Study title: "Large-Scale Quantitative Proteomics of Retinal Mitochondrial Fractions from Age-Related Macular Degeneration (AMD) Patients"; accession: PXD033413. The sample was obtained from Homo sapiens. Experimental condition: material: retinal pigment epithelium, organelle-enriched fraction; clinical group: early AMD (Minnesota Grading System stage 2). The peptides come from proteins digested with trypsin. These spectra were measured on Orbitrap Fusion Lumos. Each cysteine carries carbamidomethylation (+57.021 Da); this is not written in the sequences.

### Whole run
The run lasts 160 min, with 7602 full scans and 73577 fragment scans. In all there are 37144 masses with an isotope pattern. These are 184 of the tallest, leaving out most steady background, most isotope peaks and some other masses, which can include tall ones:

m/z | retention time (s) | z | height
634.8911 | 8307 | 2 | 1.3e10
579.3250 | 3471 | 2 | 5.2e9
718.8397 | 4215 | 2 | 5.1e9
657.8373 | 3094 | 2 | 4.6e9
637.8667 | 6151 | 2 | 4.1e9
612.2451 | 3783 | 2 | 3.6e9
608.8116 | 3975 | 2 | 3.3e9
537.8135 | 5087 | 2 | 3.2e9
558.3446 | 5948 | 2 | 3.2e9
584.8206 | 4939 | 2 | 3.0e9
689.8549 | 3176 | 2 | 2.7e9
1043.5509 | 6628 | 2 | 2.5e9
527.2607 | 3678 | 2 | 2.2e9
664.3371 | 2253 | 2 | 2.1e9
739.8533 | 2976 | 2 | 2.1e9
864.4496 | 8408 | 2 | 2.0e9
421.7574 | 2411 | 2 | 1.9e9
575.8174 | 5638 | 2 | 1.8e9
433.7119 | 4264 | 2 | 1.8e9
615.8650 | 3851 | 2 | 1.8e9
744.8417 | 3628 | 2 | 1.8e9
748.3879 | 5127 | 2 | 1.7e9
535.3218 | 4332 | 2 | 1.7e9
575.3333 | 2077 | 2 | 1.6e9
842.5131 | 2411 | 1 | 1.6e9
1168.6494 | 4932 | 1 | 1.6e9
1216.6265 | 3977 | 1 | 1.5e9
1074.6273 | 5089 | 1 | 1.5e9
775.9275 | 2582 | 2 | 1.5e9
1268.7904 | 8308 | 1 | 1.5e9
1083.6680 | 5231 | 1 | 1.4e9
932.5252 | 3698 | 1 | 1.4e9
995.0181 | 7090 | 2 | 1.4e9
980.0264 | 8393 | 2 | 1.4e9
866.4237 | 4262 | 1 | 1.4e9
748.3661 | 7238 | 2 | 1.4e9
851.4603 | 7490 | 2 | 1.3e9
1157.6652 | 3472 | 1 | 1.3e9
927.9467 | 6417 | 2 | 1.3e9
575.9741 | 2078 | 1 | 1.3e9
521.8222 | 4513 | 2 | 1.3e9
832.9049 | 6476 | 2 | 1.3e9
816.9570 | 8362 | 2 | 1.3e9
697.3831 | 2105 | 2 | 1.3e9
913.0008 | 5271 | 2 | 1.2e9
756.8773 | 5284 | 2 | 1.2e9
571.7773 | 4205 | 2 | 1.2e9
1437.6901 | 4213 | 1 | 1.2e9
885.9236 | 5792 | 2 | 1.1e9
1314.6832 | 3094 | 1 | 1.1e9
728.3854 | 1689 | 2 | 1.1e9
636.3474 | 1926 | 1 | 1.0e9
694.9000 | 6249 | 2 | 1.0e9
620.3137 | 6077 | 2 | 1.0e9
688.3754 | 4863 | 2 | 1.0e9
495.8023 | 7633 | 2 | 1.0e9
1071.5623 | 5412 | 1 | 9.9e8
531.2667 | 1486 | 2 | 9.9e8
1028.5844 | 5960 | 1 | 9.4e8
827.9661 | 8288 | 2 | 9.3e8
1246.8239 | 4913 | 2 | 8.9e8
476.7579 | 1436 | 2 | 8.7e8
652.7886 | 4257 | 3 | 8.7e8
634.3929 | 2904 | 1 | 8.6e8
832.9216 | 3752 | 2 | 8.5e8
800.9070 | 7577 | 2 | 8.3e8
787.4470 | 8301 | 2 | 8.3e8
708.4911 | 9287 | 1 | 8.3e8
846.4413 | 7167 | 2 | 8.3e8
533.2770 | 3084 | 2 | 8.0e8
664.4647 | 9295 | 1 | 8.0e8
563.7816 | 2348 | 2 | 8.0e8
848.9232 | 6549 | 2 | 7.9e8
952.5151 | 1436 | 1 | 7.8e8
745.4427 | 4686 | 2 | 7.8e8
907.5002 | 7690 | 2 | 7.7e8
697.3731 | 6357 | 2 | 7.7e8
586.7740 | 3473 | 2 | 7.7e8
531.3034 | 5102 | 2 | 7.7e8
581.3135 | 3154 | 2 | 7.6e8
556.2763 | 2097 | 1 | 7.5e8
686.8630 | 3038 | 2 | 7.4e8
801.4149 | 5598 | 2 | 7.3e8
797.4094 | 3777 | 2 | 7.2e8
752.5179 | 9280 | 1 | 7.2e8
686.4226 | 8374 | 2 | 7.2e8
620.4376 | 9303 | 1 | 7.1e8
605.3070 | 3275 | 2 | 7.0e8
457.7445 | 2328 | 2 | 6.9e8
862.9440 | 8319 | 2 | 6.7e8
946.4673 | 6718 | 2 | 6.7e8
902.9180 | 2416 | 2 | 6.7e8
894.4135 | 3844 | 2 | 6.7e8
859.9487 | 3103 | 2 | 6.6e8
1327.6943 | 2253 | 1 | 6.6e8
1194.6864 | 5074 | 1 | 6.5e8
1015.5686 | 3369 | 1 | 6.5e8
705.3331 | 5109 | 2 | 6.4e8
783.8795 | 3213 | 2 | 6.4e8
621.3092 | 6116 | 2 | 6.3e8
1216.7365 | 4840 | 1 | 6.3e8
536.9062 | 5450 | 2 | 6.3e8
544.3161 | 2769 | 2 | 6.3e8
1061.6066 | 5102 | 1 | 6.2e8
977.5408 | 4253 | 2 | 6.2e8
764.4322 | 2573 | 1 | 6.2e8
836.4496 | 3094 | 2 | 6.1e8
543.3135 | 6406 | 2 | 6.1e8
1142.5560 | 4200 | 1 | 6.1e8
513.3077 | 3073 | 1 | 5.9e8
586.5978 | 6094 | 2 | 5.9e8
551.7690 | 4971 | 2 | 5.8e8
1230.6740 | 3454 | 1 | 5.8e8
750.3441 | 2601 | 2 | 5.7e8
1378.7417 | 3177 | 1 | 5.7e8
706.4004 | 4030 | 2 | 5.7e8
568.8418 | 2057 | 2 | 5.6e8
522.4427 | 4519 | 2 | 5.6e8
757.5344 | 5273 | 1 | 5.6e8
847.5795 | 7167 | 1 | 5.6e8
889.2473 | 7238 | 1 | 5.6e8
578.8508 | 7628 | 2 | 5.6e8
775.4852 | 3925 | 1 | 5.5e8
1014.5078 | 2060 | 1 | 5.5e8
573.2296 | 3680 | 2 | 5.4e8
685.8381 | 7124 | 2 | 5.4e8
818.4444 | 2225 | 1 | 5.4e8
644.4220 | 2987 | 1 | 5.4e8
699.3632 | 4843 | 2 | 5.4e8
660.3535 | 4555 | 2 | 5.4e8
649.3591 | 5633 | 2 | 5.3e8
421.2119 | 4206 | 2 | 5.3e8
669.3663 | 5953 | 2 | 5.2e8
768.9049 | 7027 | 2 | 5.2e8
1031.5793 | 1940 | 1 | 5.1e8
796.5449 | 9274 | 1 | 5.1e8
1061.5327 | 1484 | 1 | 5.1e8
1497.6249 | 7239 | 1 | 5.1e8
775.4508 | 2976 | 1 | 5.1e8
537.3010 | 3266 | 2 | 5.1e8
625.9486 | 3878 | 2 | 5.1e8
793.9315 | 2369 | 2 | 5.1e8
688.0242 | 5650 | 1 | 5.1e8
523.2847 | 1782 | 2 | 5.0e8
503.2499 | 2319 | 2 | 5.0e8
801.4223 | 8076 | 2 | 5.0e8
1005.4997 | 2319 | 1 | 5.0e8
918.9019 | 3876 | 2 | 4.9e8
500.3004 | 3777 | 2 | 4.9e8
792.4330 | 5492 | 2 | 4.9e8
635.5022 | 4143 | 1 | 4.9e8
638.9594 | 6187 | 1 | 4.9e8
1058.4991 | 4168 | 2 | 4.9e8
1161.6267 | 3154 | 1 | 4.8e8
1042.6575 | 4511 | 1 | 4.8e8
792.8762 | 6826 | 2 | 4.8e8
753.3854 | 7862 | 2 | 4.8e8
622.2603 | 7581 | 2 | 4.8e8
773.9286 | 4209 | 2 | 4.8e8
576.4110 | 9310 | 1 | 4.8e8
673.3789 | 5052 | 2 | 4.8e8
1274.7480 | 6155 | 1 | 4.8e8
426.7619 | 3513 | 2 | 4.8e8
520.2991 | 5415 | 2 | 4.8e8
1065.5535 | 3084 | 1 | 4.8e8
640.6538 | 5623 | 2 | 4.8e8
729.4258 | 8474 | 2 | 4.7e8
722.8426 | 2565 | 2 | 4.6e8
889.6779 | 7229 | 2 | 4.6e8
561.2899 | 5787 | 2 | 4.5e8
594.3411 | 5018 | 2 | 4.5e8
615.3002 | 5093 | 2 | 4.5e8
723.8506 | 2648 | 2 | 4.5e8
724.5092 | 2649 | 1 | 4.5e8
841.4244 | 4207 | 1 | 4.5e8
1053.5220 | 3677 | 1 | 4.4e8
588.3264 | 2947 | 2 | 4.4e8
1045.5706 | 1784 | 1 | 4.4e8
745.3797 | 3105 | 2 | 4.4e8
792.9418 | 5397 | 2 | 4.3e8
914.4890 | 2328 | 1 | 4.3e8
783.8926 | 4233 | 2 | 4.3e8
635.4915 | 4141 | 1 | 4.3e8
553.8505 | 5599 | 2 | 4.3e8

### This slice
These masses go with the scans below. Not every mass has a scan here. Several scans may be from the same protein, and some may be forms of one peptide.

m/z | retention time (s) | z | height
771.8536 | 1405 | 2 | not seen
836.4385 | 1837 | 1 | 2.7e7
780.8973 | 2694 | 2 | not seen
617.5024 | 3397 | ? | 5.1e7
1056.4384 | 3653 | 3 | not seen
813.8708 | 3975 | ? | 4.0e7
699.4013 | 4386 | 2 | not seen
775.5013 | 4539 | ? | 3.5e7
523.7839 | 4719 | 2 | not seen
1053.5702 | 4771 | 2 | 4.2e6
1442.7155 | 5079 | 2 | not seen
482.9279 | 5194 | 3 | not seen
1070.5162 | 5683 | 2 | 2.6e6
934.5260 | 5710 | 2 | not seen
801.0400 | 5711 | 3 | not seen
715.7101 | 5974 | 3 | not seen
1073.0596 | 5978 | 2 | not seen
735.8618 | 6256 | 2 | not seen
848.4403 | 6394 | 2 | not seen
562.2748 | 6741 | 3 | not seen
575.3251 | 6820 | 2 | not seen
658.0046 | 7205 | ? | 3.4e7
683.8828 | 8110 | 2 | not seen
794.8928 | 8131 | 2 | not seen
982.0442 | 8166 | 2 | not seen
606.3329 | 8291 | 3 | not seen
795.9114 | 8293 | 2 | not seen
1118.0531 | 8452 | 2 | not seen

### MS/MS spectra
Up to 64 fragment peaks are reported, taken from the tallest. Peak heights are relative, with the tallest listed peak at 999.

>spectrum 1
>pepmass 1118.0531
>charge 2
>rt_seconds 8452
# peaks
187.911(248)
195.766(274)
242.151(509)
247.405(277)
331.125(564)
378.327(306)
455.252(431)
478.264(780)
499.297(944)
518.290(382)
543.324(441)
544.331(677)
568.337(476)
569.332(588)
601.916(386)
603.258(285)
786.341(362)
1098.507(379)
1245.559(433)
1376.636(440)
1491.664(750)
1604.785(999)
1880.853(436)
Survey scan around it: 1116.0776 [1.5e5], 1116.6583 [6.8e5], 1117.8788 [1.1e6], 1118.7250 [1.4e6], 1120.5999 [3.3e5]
Ion assignments: 242.15 -> b3, 499.30 -> y4, 518.29 -> b5, 1098.51 -> y9, 1245.56 -> y10, 1376.64 -> y11, 1491.66 -> y12, 1880.85 -> y15
Candidates:
1. GALIYLLDMFCNSTHPQVR: fairly high

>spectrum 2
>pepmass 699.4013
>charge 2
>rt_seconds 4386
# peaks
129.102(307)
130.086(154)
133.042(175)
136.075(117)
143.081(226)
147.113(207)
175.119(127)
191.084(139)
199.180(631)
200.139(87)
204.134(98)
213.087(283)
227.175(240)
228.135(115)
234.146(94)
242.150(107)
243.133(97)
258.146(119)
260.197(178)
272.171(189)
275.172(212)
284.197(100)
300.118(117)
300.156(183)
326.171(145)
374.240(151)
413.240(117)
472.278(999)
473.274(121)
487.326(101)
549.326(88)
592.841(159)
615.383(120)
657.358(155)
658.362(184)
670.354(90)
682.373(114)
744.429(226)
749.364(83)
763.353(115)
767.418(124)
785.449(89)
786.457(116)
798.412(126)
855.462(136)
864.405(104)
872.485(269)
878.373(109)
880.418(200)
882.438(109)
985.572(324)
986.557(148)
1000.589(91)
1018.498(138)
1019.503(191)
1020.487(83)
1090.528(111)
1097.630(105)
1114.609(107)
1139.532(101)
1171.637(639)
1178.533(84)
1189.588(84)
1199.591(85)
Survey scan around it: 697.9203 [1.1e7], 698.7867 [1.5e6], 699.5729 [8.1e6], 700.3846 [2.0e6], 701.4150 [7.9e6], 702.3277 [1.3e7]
Ion assignments: 129.10 -> y1-H2O, 130.09 -> y1-NH3, 147.11 -> y1, 199.18 -> a2, 227.18 -> b2, 258.15 -> y2-NH3, 275.17 -> y2, 284.20 -> b3, 300.16 -> int(LGE), 374.24 -> y3, 413.24 -> b4, 487.33 -> y4, 615.38 -> y5, 744.43 -> y6, 855.46 -> y7-NH3, 872.49 -> y7, 985.57 -> y8, 1114.61 -> y9, 1171.64 -> y10
Candidates:
1. LLGELQEQIVQK: high

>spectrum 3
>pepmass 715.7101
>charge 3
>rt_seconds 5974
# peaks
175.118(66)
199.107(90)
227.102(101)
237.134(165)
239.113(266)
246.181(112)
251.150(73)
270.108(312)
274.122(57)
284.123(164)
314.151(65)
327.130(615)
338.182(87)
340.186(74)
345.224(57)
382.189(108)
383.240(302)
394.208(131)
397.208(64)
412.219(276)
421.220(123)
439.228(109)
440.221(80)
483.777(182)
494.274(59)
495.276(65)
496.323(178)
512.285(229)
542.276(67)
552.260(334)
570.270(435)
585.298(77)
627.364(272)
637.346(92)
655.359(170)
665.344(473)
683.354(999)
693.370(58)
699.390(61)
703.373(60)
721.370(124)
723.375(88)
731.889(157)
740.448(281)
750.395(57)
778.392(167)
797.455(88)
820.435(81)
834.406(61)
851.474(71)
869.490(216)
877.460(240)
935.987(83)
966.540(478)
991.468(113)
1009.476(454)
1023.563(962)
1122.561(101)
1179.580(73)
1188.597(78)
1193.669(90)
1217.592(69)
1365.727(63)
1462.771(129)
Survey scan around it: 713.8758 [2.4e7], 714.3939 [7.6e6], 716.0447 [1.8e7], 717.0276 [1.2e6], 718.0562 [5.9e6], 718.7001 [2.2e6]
Ion assignments: 199.11 -> int(PE-CO), 227.10 -> int(PE), 237.13 -> int(HV), 239.11 -> b2, 246.18 -> y2, 251.15 -> int(LH), 270.11 -> int(PGD), 284.12 -> int(GPE), 327.13 -> int(PGDG), 338.18 -> b3, 340.19 -> int(PEL), 382.19 -> int(MLH), 383.24 -> y3, 397.21 -> int(IGPE), 421.22 -> b4-H2O, 439.23 -> b4, 483.78 -> y8++, 495.28 -> int(LMLH), 496.32 -> y4, 512.29 -> y9++, 542.28 -> a5, 552.26 -> b5-H2O, 570.27 -> b5, 627.36 -> y5, 655.36 -> a6, 665.34 -> b6-H2O, 683.35 -> b6, 721.37 -> int(PELMLH), 723.38 -> y14-NH3++, 731.89 -> y14++, 740.45 -> y6, 851.47 -> y7-H2O, 869.49 -> y7, 966.54 -> y8, 991.47 -> b10-H2O, 1009.48 -> b10, 1023.56 -> y9, 1122.56 -> b11, 1179.58 -> b12, 1193.67 -> y11, 1365.73 -> y13, 1462.77 -> y14
Candidates:
1. HTVTMIPGDGIGPELMLHVK: high

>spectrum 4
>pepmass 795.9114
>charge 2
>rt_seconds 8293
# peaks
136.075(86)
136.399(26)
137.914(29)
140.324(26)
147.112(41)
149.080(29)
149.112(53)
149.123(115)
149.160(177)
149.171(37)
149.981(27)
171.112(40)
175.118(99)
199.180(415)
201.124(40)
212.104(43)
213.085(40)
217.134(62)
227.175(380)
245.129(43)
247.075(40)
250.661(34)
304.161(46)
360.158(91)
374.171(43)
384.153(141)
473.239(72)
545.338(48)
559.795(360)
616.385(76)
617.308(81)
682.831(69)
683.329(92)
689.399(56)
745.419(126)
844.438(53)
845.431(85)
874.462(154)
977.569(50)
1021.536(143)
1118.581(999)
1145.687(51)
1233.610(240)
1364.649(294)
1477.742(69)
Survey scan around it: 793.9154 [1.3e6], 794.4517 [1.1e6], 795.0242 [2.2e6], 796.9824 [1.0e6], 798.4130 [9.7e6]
Ion assignments: 175.12 -> y1, 199.18 -> a2, 213.09 -> int(DP), 217.13 -> int(PF-CO), 227.18 -> b2, 245.13 -> int(PF), 247.08 -> int(MD), 304.16 -> y2, 360.16 -> int(LMD), 374.17 -> int(PFE), 473.24 -> b4, 545.34 -> y4, 559.80 -> y9++, 617.31 -> y10++, 682.83 -> y11++, 683.33 -> y11++ isotope, 745.42 -> y6, 874.46 -> y7, 1021.54 -> y8, 1118.58 -> y9, 1233.61 -> y10, 1364.65 -> y11, 1477.74 -> y12
Candidates:
1. ILMDPFEEALKER: high

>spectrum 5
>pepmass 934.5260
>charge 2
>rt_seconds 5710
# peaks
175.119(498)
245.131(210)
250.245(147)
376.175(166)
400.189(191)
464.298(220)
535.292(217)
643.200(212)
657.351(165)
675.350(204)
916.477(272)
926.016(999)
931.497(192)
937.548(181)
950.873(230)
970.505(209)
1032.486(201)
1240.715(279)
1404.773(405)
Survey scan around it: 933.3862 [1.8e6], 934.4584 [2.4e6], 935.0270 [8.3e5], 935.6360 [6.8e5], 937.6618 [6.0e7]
Ion assignments: 175.12 -> y1, 464.30 -> b4, 926.02 -> parent-NH3++, 937.55 -> y9, 1240.72 -> b11, 1404.77 -> y13
Candidates:
1. PPLRPQQNPVLPVAGER: fairly high

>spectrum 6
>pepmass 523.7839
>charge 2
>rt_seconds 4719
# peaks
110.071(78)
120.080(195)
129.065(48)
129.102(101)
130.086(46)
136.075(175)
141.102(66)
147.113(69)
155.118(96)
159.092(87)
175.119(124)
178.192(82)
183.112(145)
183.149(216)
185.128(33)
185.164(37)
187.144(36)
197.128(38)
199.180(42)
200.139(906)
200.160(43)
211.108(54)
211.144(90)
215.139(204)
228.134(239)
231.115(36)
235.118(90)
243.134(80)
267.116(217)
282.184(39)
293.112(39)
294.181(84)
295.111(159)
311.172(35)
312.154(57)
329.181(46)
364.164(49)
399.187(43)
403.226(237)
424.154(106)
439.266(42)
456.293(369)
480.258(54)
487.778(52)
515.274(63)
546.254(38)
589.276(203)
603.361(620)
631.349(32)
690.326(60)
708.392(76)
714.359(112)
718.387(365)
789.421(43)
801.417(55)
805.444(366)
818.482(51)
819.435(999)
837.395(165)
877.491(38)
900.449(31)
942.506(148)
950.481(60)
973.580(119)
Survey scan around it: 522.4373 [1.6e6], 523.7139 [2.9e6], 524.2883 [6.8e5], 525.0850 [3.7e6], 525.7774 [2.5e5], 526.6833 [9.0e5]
Ion assignments: 120.08 -> imm(F), 175.12 -> y1, 185.13 -> int(AL), 187.14 -> int(LT-CO), 197.13 -> int(LT-H2O), 200.14 -> a2, 211.11 -> b2-NH3, 215.14 -> int(LT), 228.13 -> b2, 311.17 -> b3-H2O, 312.15 -> b3-NH3, 329.18 -> b3, 439.27 -> y4-NH3, 456.29 -> y4, 515.27 -> parent-NH3++, 603.36 -> y5, 718.39 -> y6, 801.42 -> y7-H2O, 819.44 -> y7
Candidates:
1. NLTDFPALR: high

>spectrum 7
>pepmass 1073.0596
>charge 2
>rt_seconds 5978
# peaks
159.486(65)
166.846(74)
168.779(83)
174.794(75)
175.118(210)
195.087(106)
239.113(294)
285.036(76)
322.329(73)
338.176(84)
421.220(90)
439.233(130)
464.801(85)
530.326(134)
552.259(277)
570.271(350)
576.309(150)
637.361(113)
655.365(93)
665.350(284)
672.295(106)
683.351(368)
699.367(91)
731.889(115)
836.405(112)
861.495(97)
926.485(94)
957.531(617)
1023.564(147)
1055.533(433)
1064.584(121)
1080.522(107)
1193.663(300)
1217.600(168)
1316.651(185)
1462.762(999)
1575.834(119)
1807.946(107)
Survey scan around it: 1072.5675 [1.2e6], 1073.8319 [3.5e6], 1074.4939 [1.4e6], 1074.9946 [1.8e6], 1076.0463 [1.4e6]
The same neutral mass as scan 3, at another charge and at about the same time. Recurring here: that scan's b3, b4, b5, b6, y9, y11, y14 and y14++.
Ion assignments: 239.11 -> b2, 338.18 -> b3, 421.22 -> b4-H2O, 439.23 -> b4, 552.26 -> b5-H2O, 570.27 -> b5, 665.35 -> b6-H2O, 683.35 -> b6, 731.89 -> y14++, 1023.56 -> y9, 1193.66 -> y11, 1462.76 -> y14, 1575.83 -> y15, 1807.95 -> y17
Candidates:
1. HTVTMIPGDGIGPELMLHVK: fairly high

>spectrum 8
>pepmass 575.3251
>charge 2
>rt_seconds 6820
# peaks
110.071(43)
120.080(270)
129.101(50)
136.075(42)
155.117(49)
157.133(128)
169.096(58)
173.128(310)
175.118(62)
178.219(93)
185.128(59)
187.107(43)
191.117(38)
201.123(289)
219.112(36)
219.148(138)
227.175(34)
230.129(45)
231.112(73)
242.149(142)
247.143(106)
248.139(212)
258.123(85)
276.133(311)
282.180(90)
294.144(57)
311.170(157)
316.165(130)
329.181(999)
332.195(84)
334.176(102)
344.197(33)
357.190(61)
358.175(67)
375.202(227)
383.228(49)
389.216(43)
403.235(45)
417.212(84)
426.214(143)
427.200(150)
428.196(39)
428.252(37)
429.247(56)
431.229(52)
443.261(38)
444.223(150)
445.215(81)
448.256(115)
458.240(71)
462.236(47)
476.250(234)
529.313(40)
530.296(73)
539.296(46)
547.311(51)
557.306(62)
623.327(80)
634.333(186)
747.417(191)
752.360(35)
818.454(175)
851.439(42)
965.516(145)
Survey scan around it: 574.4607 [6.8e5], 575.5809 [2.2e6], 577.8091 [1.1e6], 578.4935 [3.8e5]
Ion assignments: 120.08 -> imm(F), 157.13 -> a2, 175.12 -> y1, 185.13 -> b2, 332.20 -> b3, 403.24 -> b4, 547.31 -> y4, 634.33 -> y5, 747.42 -> y6, 818.45 -> y7, 965.52 -> y8
Candidates:
1. ALFAISCLVR: high

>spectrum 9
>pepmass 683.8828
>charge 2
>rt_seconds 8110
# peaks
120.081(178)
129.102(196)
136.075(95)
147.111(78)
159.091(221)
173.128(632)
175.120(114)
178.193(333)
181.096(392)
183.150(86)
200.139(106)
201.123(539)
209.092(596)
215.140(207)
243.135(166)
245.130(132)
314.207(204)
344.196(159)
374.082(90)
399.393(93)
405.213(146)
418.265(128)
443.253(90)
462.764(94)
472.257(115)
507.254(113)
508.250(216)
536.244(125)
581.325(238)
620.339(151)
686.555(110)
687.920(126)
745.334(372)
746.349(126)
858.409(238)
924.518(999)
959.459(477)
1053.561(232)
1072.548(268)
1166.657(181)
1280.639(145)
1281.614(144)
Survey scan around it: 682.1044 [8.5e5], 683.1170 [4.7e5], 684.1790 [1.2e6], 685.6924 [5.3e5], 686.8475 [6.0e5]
Ion assignments: 120.08 -> imm(F), 129.10 -> y1-H2O, 136.08 -> imm(Y), 147.11 -> y1, 173.13 -> a2, 201.12 -> b2, 314.21 -> b3, 344.20 -> int(PFV), 418.27 -> y4, 443.25 -> b4, 462.76 -> y8++, 581.33 -> y5, 620.34 -> int(PFVYL), 924.52 -> y8, 1053.56 -> y9, 1166.66 -> y10
Candidates:
1. SLLEPFVYLASK: high

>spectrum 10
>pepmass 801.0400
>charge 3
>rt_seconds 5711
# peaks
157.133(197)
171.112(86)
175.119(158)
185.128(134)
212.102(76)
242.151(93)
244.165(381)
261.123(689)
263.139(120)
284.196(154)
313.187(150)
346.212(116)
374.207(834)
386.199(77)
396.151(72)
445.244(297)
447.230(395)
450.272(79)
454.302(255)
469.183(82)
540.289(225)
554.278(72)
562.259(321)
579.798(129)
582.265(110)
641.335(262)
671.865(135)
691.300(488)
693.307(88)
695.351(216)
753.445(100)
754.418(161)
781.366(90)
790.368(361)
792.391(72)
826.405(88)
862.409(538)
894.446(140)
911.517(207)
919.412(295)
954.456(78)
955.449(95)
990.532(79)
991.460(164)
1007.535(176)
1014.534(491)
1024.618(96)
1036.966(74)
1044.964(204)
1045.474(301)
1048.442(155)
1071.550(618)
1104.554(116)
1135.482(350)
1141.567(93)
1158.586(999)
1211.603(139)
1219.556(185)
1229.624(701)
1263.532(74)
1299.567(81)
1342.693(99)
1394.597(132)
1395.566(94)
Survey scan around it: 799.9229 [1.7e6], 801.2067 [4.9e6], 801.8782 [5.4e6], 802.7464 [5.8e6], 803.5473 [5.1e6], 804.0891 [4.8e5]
Ion assignments: 157.13 -> a2, 175.12 -> y1, 185.13 -> b2, 313.19 -> b3, 447.23 -> y5, 469.18 -> int(PPCN), 562.26 -> y6, 691.30 -> y7, 695.35 -> int(PPCNLL), 781.37 -> b7, 790.37 -> y8, 894.45 -> b8, 919.41 -> y9, 1007.54 -> b9, 1044.96 -> y19++, 1045.47 -> y19++ isotope, 1048.44 -> y10, 1135.48 -> y11, 1263.53 -> y12, 1394.60 -> y13
Candidates:
1. ALQPPCNLLMQSEEVEDSGGAR: high

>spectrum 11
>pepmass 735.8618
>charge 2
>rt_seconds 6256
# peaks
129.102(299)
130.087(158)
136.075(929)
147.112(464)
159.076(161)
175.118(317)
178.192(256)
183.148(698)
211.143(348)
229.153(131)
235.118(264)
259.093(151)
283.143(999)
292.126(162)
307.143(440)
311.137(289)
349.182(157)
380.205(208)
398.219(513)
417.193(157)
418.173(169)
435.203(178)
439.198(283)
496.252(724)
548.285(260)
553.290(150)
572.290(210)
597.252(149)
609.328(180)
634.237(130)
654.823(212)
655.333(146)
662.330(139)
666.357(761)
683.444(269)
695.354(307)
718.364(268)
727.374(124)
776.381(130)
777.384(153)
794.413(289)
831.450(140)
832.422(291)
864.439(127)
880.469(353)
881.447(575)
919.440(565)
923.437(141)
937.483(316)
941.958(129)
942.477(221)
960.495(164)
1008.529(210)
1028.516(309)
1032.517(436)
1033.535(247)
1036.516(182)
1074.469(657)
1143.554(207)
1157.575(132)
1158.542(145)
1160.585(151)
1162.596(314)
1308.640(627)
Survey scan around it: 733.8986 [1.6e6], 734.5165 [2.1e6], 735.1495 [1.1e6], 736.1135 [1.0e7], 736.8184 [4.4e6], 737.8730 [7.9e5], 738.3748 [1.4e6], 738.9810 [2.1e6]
Ion assignments: 129.10 -> y1-H2O, 130.09 -> y1-NH3, 136.08 -> imm(Y), 147.11 -> y1, 283.14 -> a2, 307.14 -> y2, 311.14 -> b2, 398.22 -> int(HFL), 417.19 -> y3-H2O, 418.17 -> y3-NH3, 435.20 -> y3, 439.20 -> b3, 548.29 -> y4, 572.29 -> y9-NH3++, 662.33 -> y10++, 695.35 -> y5, 776.38 -> b6, 832.42 -> y6, 919.44 -> y7, 923.44 -> b7, 1008.53 -> a8, 1032.52 -> y8, 1036.52 -> b8, 1143.55 -> y9-NH3, 1160.59 -> y9
Candidates:
1. FYQLSHFLQCK: high

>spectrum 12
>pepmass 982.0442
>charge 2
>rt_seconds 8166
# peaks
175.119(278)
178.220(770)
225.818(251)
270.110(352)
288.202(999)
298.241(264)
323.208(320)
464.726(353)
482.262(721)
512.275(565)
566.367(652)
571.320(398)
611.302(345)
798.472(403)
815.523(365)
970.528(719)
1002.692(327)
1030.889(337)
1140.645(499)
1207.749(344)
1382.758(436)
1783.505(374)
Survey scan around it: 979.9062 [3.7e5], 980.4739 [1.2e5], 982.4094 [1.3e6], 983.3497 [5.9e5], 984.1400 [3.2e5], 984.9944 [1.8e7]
Ion assignments: 175.12 -> y1, 270.11 -> int(PGD), 288.20 -> y2, 482.26 -> b5, 571.32 -> y5, 611.30 -> int(PGDIVE), 798.47 -> y7, 970.53 -> y9, 1140.65 -> y11, 1382.76 -> y13
Candidates:
1. VPGDIVEIAVGDKVPADIR: fairly high

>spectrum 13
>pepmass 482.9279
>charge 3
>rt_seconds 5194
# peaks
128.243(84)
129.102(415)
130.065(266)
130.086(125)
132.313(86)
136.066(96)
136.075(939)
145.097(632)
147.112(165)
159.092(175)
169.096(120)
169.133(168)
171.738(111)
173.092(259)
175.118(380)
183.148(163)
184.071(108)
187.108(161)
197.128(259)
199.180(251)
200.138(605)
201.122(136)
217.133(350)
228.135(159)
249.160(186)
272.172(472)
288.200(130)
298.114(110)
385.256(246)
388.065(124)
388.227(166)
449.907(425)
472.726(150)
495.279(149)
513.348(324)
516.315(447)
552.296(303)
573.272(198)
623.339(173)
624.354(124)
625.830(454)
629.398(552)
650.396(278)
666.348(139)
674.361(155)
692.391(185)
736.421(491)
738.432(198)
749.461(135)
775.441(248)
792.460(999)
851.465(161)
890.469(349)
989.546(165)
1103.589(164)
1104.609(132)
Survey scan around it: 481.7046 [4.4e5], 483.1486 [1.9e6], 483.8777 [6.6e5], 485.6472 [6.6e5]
Ion assignments: 169.13 -> a2, 175.12 -> y1, 197.13 -> b2, 272.17 -> y2, 385.26 -> y3, 388.23 -> y6++, 449.91 -> y11+++, 495.28 -> y8++, 513.35 -> y4, 552.30 -> y9++, 625.83 -> y10++, 674.36 -> y11++, 775.44 -> y6, 890.47 -> y7, 989.55 -> y8, 1103.59 -> y9
Candidates:
1. VPFNVDFDKLPR: high

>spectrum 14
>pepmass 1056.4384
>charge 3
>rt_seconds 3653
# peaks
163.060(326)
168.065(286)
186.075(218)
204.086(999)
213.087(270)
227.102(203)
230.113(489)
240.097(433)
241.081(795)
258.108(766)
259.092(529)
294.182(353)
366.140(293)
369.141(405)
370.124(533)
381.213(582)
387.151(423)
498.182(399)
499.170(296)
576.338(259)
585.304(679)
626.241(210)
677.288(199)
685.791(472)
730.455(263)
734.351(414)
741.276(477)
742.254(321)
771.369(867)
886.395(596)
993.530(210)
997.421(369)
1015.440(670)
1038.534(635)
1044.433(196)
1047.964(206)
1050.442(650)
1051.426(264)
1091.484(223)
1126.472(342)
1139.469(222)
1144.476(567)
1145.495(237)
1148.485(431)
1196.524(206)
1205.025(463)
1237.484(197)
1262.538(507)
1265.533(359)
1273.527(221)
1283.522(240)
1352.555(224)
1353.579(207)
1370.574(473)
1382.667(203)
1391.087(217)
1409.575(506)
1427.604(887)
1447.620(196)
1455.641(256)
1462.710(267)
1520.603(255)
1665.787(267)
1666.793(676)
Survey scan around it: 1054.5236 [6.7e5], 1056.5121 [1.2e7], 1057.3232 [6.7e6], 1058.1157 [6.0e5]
Ion assignments: 227.10 -> int(PE), 230.11 -> a2, 240.10 -> b2-H2O, 241.08 -> b2-NH3, 258.11 -> b2, 259.09 -> int(EE), 294.18 -> y2, 369.14 -> b3-H2O, 370.12 -> b3-NH3, 381.21 -> y3, 387.15 -> b3, 498.18 -> b4-H2O, 499.17 -> b4-NH3, 585.30 -> y5, 626.24 -> b5-H2O, 685.79 -> y12++, 741.28 -> b6-H2O, 742.25 -> b6-NH3, 771.37 -> y7, 886.40 -> y8, 997.42 -> y9-H2O, 1015.44 -> y9, 1050.44 -> parent-H2O+++, 1126.47 -> y10-H2O, 1139.47 -> y22-H2O++, 1144.48 -> y10, 1148.49 -> y22++, 1205.03 -> y23++, 1262.54 -> y24++, 1265.53 -> b11-H2O, 1273.53 -> y11, 1352.56 -> y12-H2O, 1370.57 -> y12, 1391.09 -> y26++, 1409.58 -> y13-H2O, 1427.60 -> y13
Candidates:
1. QEEEQDLD(-18.01)GEKGPSSEGPEEEDGEGFSFK: low
2. QEEEQDLDGEKGPS(-18.01)SEGPEEEDGEGFSFK: very low
3. QEEEQDLDGEKGPSS(-18.01)EGPEEEDGEGFSFK: very low
4. QEEEQDLDGEKGPSSE(-18.01)GPEEEDGEGFSFK: very low
The site of the modification is ambiguous.

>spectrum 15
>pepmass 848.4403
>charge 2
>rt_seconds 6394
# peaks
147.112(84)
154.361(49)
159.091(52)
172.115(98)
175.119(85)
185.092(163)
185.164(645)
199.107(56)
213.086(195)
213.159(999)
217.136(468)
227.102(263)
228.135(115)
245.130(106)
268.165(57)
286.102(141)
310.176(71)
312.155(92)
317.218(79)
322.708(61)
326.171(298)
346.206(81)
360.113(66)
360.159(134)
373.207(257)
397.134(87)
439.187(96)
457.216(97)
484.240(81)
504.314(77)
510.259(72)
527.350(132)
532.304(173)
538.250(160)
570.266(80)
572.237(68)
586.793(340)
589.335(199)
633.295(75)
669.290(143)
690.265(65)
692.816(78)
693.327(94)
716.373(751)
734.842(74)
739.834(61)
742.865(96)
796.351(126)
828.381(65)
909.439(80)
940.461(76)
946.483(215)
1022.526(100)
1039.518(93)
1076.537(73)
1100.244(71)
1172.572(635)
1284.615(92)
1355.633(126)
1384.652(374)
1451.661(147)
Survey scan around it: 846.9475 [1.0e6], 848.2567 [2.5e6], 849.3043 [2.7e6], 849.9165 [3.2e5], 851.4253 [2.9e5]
Ion assignments: 147.11 -> y1, 159.09 -> imm(W), 185.09 -> int(PS), 185.16 -> a2, 199.11 -> int(PE-CO), 213.09 -> int(PD), 213.16 -> b2, 227.10 -> int(PE), 312.16 -> int(VPD), 326.17 -> int(PEV), 346.21 -> y3, 360.16 -> int(EVM), 538.25 -> int(PDPEV), 570.27 -> int(PSWAQ), 586.79 -> y10++, 669.29 -> int(PDPEVM), 716.37 -> y6, 946.48 -> y8, 1172.57 -> y10, 1384.65 -> y12
Candidates:
1. IVVPDPEVMPSWAQK: high

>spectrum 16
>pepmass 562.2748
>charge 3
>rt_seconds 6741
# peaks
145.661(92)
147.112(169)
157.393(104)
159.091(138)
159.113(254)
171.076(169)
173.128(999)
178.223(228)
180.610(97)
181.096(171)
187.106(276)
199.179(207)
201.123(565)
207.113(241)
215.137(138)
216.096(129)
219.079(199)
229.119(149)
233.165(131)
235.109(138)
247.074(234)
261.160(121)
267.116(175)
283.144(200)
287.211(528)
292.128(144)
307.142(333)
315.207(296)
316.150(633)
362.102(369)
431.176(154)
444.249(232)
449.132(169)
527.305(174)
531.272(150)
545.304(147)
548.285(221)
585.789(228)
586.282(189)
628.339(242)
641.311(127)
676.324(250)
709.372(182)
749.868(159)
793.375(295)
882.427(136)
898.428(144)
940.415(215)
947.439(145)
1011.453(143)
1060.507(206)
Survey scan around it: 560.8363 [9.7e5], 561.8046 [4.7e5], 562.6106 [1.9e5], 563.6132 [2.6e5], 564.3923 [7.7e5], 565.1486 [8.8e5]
Relative to scan 11, this peptide measures about 214.09 Da heavier. Shared peaks include scan 11's y1, y2 and y4.
Ion assignments: 147.11 -> y1, 159.11 -> a2, 187.11 -> b2, 307.14 -> y2, 548.29 -> y4, 585.79 -> y9-H2O++, 586.28 -> y9-NH3++, 676.32 -> y10++, 749.87 -> y11++, 793.38 -> y12++, 947.44 -> y7, 1060.51 -> y8
Candidates:
1. VSFYQLS(+27.99)HFLQCK: fairly high

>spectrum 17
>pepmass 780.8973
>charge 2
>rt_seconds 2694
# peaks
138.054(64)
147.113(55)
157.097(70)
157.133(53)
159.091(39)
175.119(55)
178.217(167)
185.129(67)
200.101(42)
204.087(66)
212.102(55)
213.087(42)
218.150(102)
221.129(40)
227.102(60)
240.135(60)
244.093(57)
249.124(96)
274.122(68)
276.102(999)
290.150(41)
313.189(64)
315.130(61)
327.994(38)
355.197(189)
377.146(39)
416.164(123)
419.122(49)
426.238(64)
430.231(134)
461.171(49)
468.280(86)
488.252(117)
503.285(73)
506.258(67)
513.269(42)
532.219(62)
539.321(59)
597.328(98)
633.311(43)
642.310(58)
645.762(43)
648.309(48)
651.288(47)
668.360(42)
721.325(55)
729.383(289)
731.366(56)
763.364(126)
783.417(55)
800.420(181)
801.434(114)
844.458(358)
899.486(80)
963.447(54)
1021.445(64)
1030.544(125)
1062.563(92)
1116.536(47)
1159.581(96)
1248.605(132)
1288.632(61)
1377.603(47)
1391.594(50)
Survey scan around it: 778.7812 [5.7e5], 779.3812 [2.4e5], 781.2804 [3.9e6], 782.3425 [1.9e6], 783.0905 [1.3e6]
Ion assignments: 157.13 -> a2, 185.13 -> b2, 244.09 -> y2-H2O, 313.19 -> b3, 503.29 -> y4, 729.38 -> y6, 800.42 -> y7, 899.49 -> y8, 1062.56 -> y9, 1248.61 -> y11
Candidates:
1. LAQGEYVAPEKIEN: high

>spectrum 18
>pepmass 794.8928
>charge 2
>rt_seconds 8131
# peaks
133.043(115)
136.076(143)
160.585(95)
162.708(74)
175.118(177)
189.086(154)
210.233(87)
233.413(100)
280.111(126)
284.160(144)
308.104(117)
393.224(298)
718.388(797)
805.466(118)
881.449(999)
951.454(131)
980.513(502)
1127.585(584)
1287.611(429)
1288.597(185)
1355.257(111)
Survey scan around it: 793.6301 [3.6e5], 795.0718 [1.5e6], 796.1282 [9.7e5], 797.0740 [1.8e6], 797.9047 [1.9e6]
Ion assignments: 133.04 -> imm(C(cam)), 136.08 -> imm(Y), 175.12 -> y1, 189.09 -> b2, 280.11 -> int(CF-CO), 284.16 -> b3-H2O, 308.10 -> int(CF), 393.22 -> y3, 718.39 -> y6, 881.45 -> y7, 980.51 -> y8, 1127.59 -> y9, 1287.61 -> y10
Candidates:
1. TSLCFVYPLDFAR: high

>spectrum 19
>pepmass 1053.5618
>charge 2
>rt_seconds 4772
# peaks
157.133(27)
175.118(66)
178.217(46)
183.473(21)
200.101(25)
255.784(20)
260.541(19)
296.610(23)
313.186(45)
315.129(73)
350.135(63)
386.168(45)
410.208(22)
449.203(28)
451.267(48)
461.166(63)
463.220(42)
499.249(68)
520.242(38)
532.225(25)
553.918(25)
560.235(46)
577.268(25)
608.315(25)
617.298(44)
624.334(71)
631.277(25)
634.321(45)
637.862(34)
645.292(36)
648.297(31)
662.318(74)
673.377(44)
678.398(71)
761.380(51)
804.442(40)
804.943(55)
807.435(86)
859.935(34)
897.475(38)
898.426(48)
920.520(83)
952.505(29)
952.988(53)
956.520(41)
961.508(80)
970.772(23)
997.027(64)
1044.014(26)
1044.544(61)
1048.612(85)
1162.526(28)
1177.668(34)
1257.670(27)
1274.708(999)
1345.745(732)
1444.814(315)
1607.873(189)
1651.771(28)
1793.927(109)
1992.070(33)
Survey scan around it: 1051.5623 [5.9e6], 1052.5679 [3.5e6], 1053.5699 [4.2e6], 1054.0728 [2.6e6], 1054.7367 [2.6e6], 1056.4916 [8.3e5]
Against scan 17, the neutral mass is about 545.33 Da heavier. The peaks in common include that scan's b3. Moved by the same mass: scan 17's y4 to 1048.61 (y8 here), y6 to 1274.71 (y10 here), y7 to 1345.75 (y11 here), y8 to 1444.81 (y12 here), y9 to 1607.87 (y13 here).
Ion assignments: 157.13 -> a2, 175.12 -> y1, 200.10 -> int(AQ), 313.19 -> b3, 315.13 -> int(QGE), 350.14 -> int(GEY), 386.17 -> int(AQGE), 449.20 -> int(GEYV), 451.27 -> y3, 463.22 -> int(EYVA), 499.25 -> b5, 520.24 -> int(ENIY), 634.32 -> a6, 637.86 -> y10++, 645.29 -> b6-NH3, 662.32 -> b6, 673.38 -> y11++, 678.40 -> y5, 761.38 -> b7, 804.44 -> y13++, 804.94 -> y13++ isotope, 807.44 -> y6, 897.48 -> y15++, 920.52 -> y7, 952.51 -> y16-H2O++, 952.99 -> y16-NH3++, 961.51 -> y16++, 997.03 -> y17++, 1044.54 -> parent-H2O++, 1048.61 -> y8, 1177.67 -> y9, 1257.67 -> y10-NH3, 1274.71 -> y10, 1345.75 -> y11, 1444.81 -> y12, 1607.87 -> y13, 1793.93 -> y15
Candidates:
1. LAQGEYVAPEKIENIYIR: high

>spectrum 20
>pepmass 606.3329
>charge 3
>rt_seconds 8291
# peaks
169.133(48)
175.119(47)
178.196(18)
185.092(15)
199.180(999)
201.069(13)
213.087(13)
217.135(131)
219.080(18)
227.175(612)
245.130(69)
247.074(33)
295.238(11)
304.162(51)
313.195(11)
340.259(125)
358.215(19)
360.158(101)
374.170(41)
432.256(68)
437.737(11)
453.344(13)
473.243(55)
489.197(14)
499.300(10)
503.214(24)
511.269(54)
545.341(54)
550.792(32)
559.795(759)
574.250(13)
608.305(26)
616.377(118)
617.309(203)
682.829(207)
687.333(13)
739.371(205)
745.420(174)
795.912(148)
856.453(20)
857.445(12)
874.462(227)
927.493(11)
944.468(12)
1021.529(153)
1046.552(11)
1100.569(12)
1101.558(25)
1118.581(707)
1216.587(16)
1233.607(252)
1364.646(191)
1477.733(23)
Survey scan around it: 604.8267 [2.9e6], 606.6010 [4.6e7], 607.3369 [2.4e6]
Against scan 4, the neutral mass is about 226.17 Da heavier. The peaks in common include scan 4's y8, y9, y9++, y10, y10++, y11, y11++ and y12.
Ion assignments: 175.12 -> y1, 185.09 -> int(DP-CO), 199.18 -> a2, 213.09 -> int(DP), 217.14 -> int(LM-CO), 219.08 -> int(MD-CO), 227.18 -> b2, 245.13 -> int(LM), 247.07 -> int(MD), 304.16 -> y2, 340.26 -> b3, 358.22 -> int(ILM), 360.16 -> int(LMD), 374.17 -> int(PFE), 432.26 -> y3, 437.74 -> y7++, 453.34 -> b4, 473.24 -> int(ILMD), 489.20 -> int(DPFE), 503.21 -> int(PFEE), 511.27 -> y8++, 545.34 -> y4, 550.79 -> y9-H2O++, 559.80 -> y9++, 574.25 -> int(PFEEA), 608.31 -> y10-H2O++, 616.38 -> y5, 617.31 -> y10++, 682.83 -> y11++, 687.33 -> int(PFEEAL), 739.37 -> y12++, 745.42 -> y6, 795.91 -> y13++, 856.45 -> y7-H2O, 874.46 -> y7, 1021.53 -> y8, 1100.57 -> y9-H2O, 1101.56 -> y9-NH3, 1118.58 -> y9, 1216.59 -> y10-NH3, 1233.61 -> y10, 1364.65 -> y11, 1477.73 -> y12
Candidates:
1. LIILMDPFEEALKER: high

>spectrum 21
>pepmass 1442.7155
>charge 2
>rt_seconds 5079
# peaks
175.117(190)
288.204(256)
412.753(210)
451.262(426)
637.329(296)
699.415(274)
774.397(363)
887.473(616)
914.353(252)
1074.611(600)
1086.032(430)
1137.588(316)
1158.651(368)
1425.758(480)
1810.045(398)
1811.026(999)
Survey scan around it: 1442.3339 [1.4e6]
Ion assignments: 175.12 -> y1, 451.26 -> y3, 637.33 -> y5, 774.40 -> y6, 887.47 -> y7, 1086.03 -> y17++
Candidates:
1. ALEEGLTPQEICDKYHIIHADIYR: fairly high

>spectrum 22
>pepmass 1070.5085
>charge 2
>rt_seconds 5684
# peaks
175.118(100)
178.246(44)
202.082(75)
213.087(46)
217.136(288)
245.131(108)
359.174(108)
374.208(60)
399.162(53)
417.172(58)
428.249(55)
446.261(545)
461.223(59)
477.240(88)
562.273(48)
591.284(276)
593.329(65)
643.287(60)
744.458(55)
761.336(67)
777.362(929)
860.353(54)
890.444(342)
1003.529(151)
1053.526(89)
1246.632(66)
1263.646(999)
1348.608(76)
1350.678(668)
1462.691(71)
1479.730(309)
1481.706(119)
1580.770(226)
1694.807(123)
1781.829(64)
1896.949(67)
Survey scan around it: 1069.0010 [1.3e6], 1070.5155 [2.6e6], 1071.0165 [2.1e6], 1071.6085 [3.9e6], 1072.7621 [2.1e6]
Ion assignments: 175.12 -> y1, 202.08 -> int(NS), 217.14 -> a2, 245.13 -> b2, 359.17 -> b3, 374.21 -> int(PYL), 417.17 -> int(NSNT), 477.24 -> y4, 591.28 -> y5, 643.29 -> b6-H2O, 777.36 -> y6, 860.35 -> b8-NH3, 890.44 -> y7, 1003.53 -> y8, 1263.65 -> y10, 1350.68 -> y11, 1462.69 -> y12-NH3, 1479.73 -> y12, 1580.77 -> y13, 1694.81 -> y14, 1781.83 -> y15
Candidates:
1. MLNSNTESPYLIWNNSTR: high

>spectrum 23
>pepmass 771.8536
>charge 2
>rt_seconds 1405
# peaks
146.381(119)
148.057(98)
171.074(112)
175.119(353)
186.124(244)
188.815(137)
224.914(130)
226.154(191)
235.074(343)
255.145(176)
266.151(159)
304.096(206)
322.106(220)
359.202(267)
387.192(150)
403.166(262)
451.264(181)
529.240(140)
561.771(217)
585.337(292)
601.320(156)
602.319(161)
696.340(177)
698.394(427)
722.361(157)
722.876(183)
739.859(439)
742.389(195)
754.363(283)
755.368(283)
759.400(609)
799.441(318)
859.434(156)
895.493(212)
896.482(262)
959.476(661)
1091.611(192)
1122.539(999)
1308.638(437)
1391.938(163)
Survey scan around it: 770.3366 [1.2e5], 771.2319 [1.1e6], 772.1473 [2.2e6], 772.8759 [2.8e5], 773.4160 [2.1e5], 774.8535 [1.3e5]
Ion assignments: 171.07 -> b2-CH4SO, 175.12 -> y1, 226.15 -> int(KP), 235.07 -> b2, 304.10 -> b3-H2O, 322.11 -> b3, 359.20 -> y3, 403.17 -> b4-H2O, 561.77 -> y9++, 698.39 -> y6, 739.86 -> parent-CH4SO++, 799.44 -> y7, 959.48 -> y8, 1122.54 -> y9, 1308.64 -> y11
Candidates:
1. SM(+15.99)SVYCTPNKPSR: high

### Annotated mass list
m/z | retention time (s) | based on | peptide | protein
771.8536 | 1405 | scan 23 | SM(+15.99)SVYCTPNKPSR | ATP2A2
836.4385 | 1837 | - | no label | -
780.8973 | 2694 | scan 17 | LAQGEYVAPEKIEN | ACSL6
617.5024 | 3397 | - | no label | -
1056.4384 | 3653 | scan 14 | QEEEQDLD(-18.01)GEKGPSSEGPEEEDGEGFSFK (only a guess) | MXRA7, if the peptide is right
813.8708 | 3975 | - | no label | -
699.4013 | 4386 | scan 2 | LLGELQEQIVQK | AKAP9
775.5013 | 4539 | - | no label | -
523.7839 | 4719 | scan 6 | NLTDFPALR | EPM2AIP1
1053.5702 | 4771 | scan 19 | LAQGEYVAPEKIENIYIR | ACSL6
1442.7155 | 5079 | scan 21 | ALEEGLTPQEICDKYHIIHADIYR | MARS1
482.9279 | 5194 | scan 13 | VPFNVDFDKLPR | RNF213
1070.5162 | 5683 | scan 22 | MLNSNTESPYLIWNNSTR | DNAJC13
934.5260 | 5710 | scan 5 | PPLRPQQNPVLPVAGER | MARS1
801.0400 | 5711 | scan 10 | ALQPPCNLLMQSEEVEDSGGAR | ACSL6
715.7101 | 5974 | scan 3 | HTVTMIPGDGIGPELMLHVK | IDH3G
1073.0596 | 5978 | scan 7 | HTVTMIPGDGIGPELMLHVK | IDH3G
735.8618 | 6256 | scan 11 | FYQLSHFLQCK | ATP2A2
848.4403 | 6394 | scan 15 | IVVPDPEVMPSWAQK | ACSL6
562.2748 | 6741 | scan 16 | VSFYQLS(+27.99)HFLQCK | ATP2A2
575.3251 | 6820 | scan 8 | ALFAISCLVR | HSPBP1
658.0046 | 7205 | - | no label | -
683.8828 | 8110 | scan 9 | SLLEPFVYLASK | NKIRAS2
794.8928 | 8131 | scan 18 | TSLCFVYPLDFAR | SLC25A4 (or a close relative)
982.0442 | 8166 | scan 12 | VPGDIVEIAVGDKVPADIR | ATP2A2
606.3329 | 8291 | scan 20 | LIILMDPFEEALKER | ACSL6
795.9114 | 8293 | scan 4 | ILMDPFEEALKER | ACSL6
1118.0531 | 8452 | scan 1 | GALIYLLDMFCNSTHPQVR | DNAJC13

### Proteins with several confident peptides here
- Scans 1 and 22: 2 peptides of DnaJ homolog subfamily C member 13 (DNAJC13, O75165). These scans cover residues 1632-1649 and 1854-1872 of its 2243 residues.
- Scans 4, 10, 15, 17, 19 and 20: 6 peptides of Long-chain-fatty-acid--CoA ligase 6 (ACSL6, Q9UKU0). These scans cover residues 50-71, 223-237, 562-579 and 600-614 of its 697 residues.
- Scans 5 and 21: 2 peptides of Methionine--tRNA ligase, cytoplasmic (MARS1, P56192). These scans cover residues 248-264 and 322-345 of its 900 residues.
- Scans 11, 12, 16 and 23: 4 peptides of Sarcoplasmic/endoplasmic reticulum calcium ATPase 2 (ATP2A2, P16615). These scans cover residues 146-164, 493-505 and 864-876 of its 1042 residues.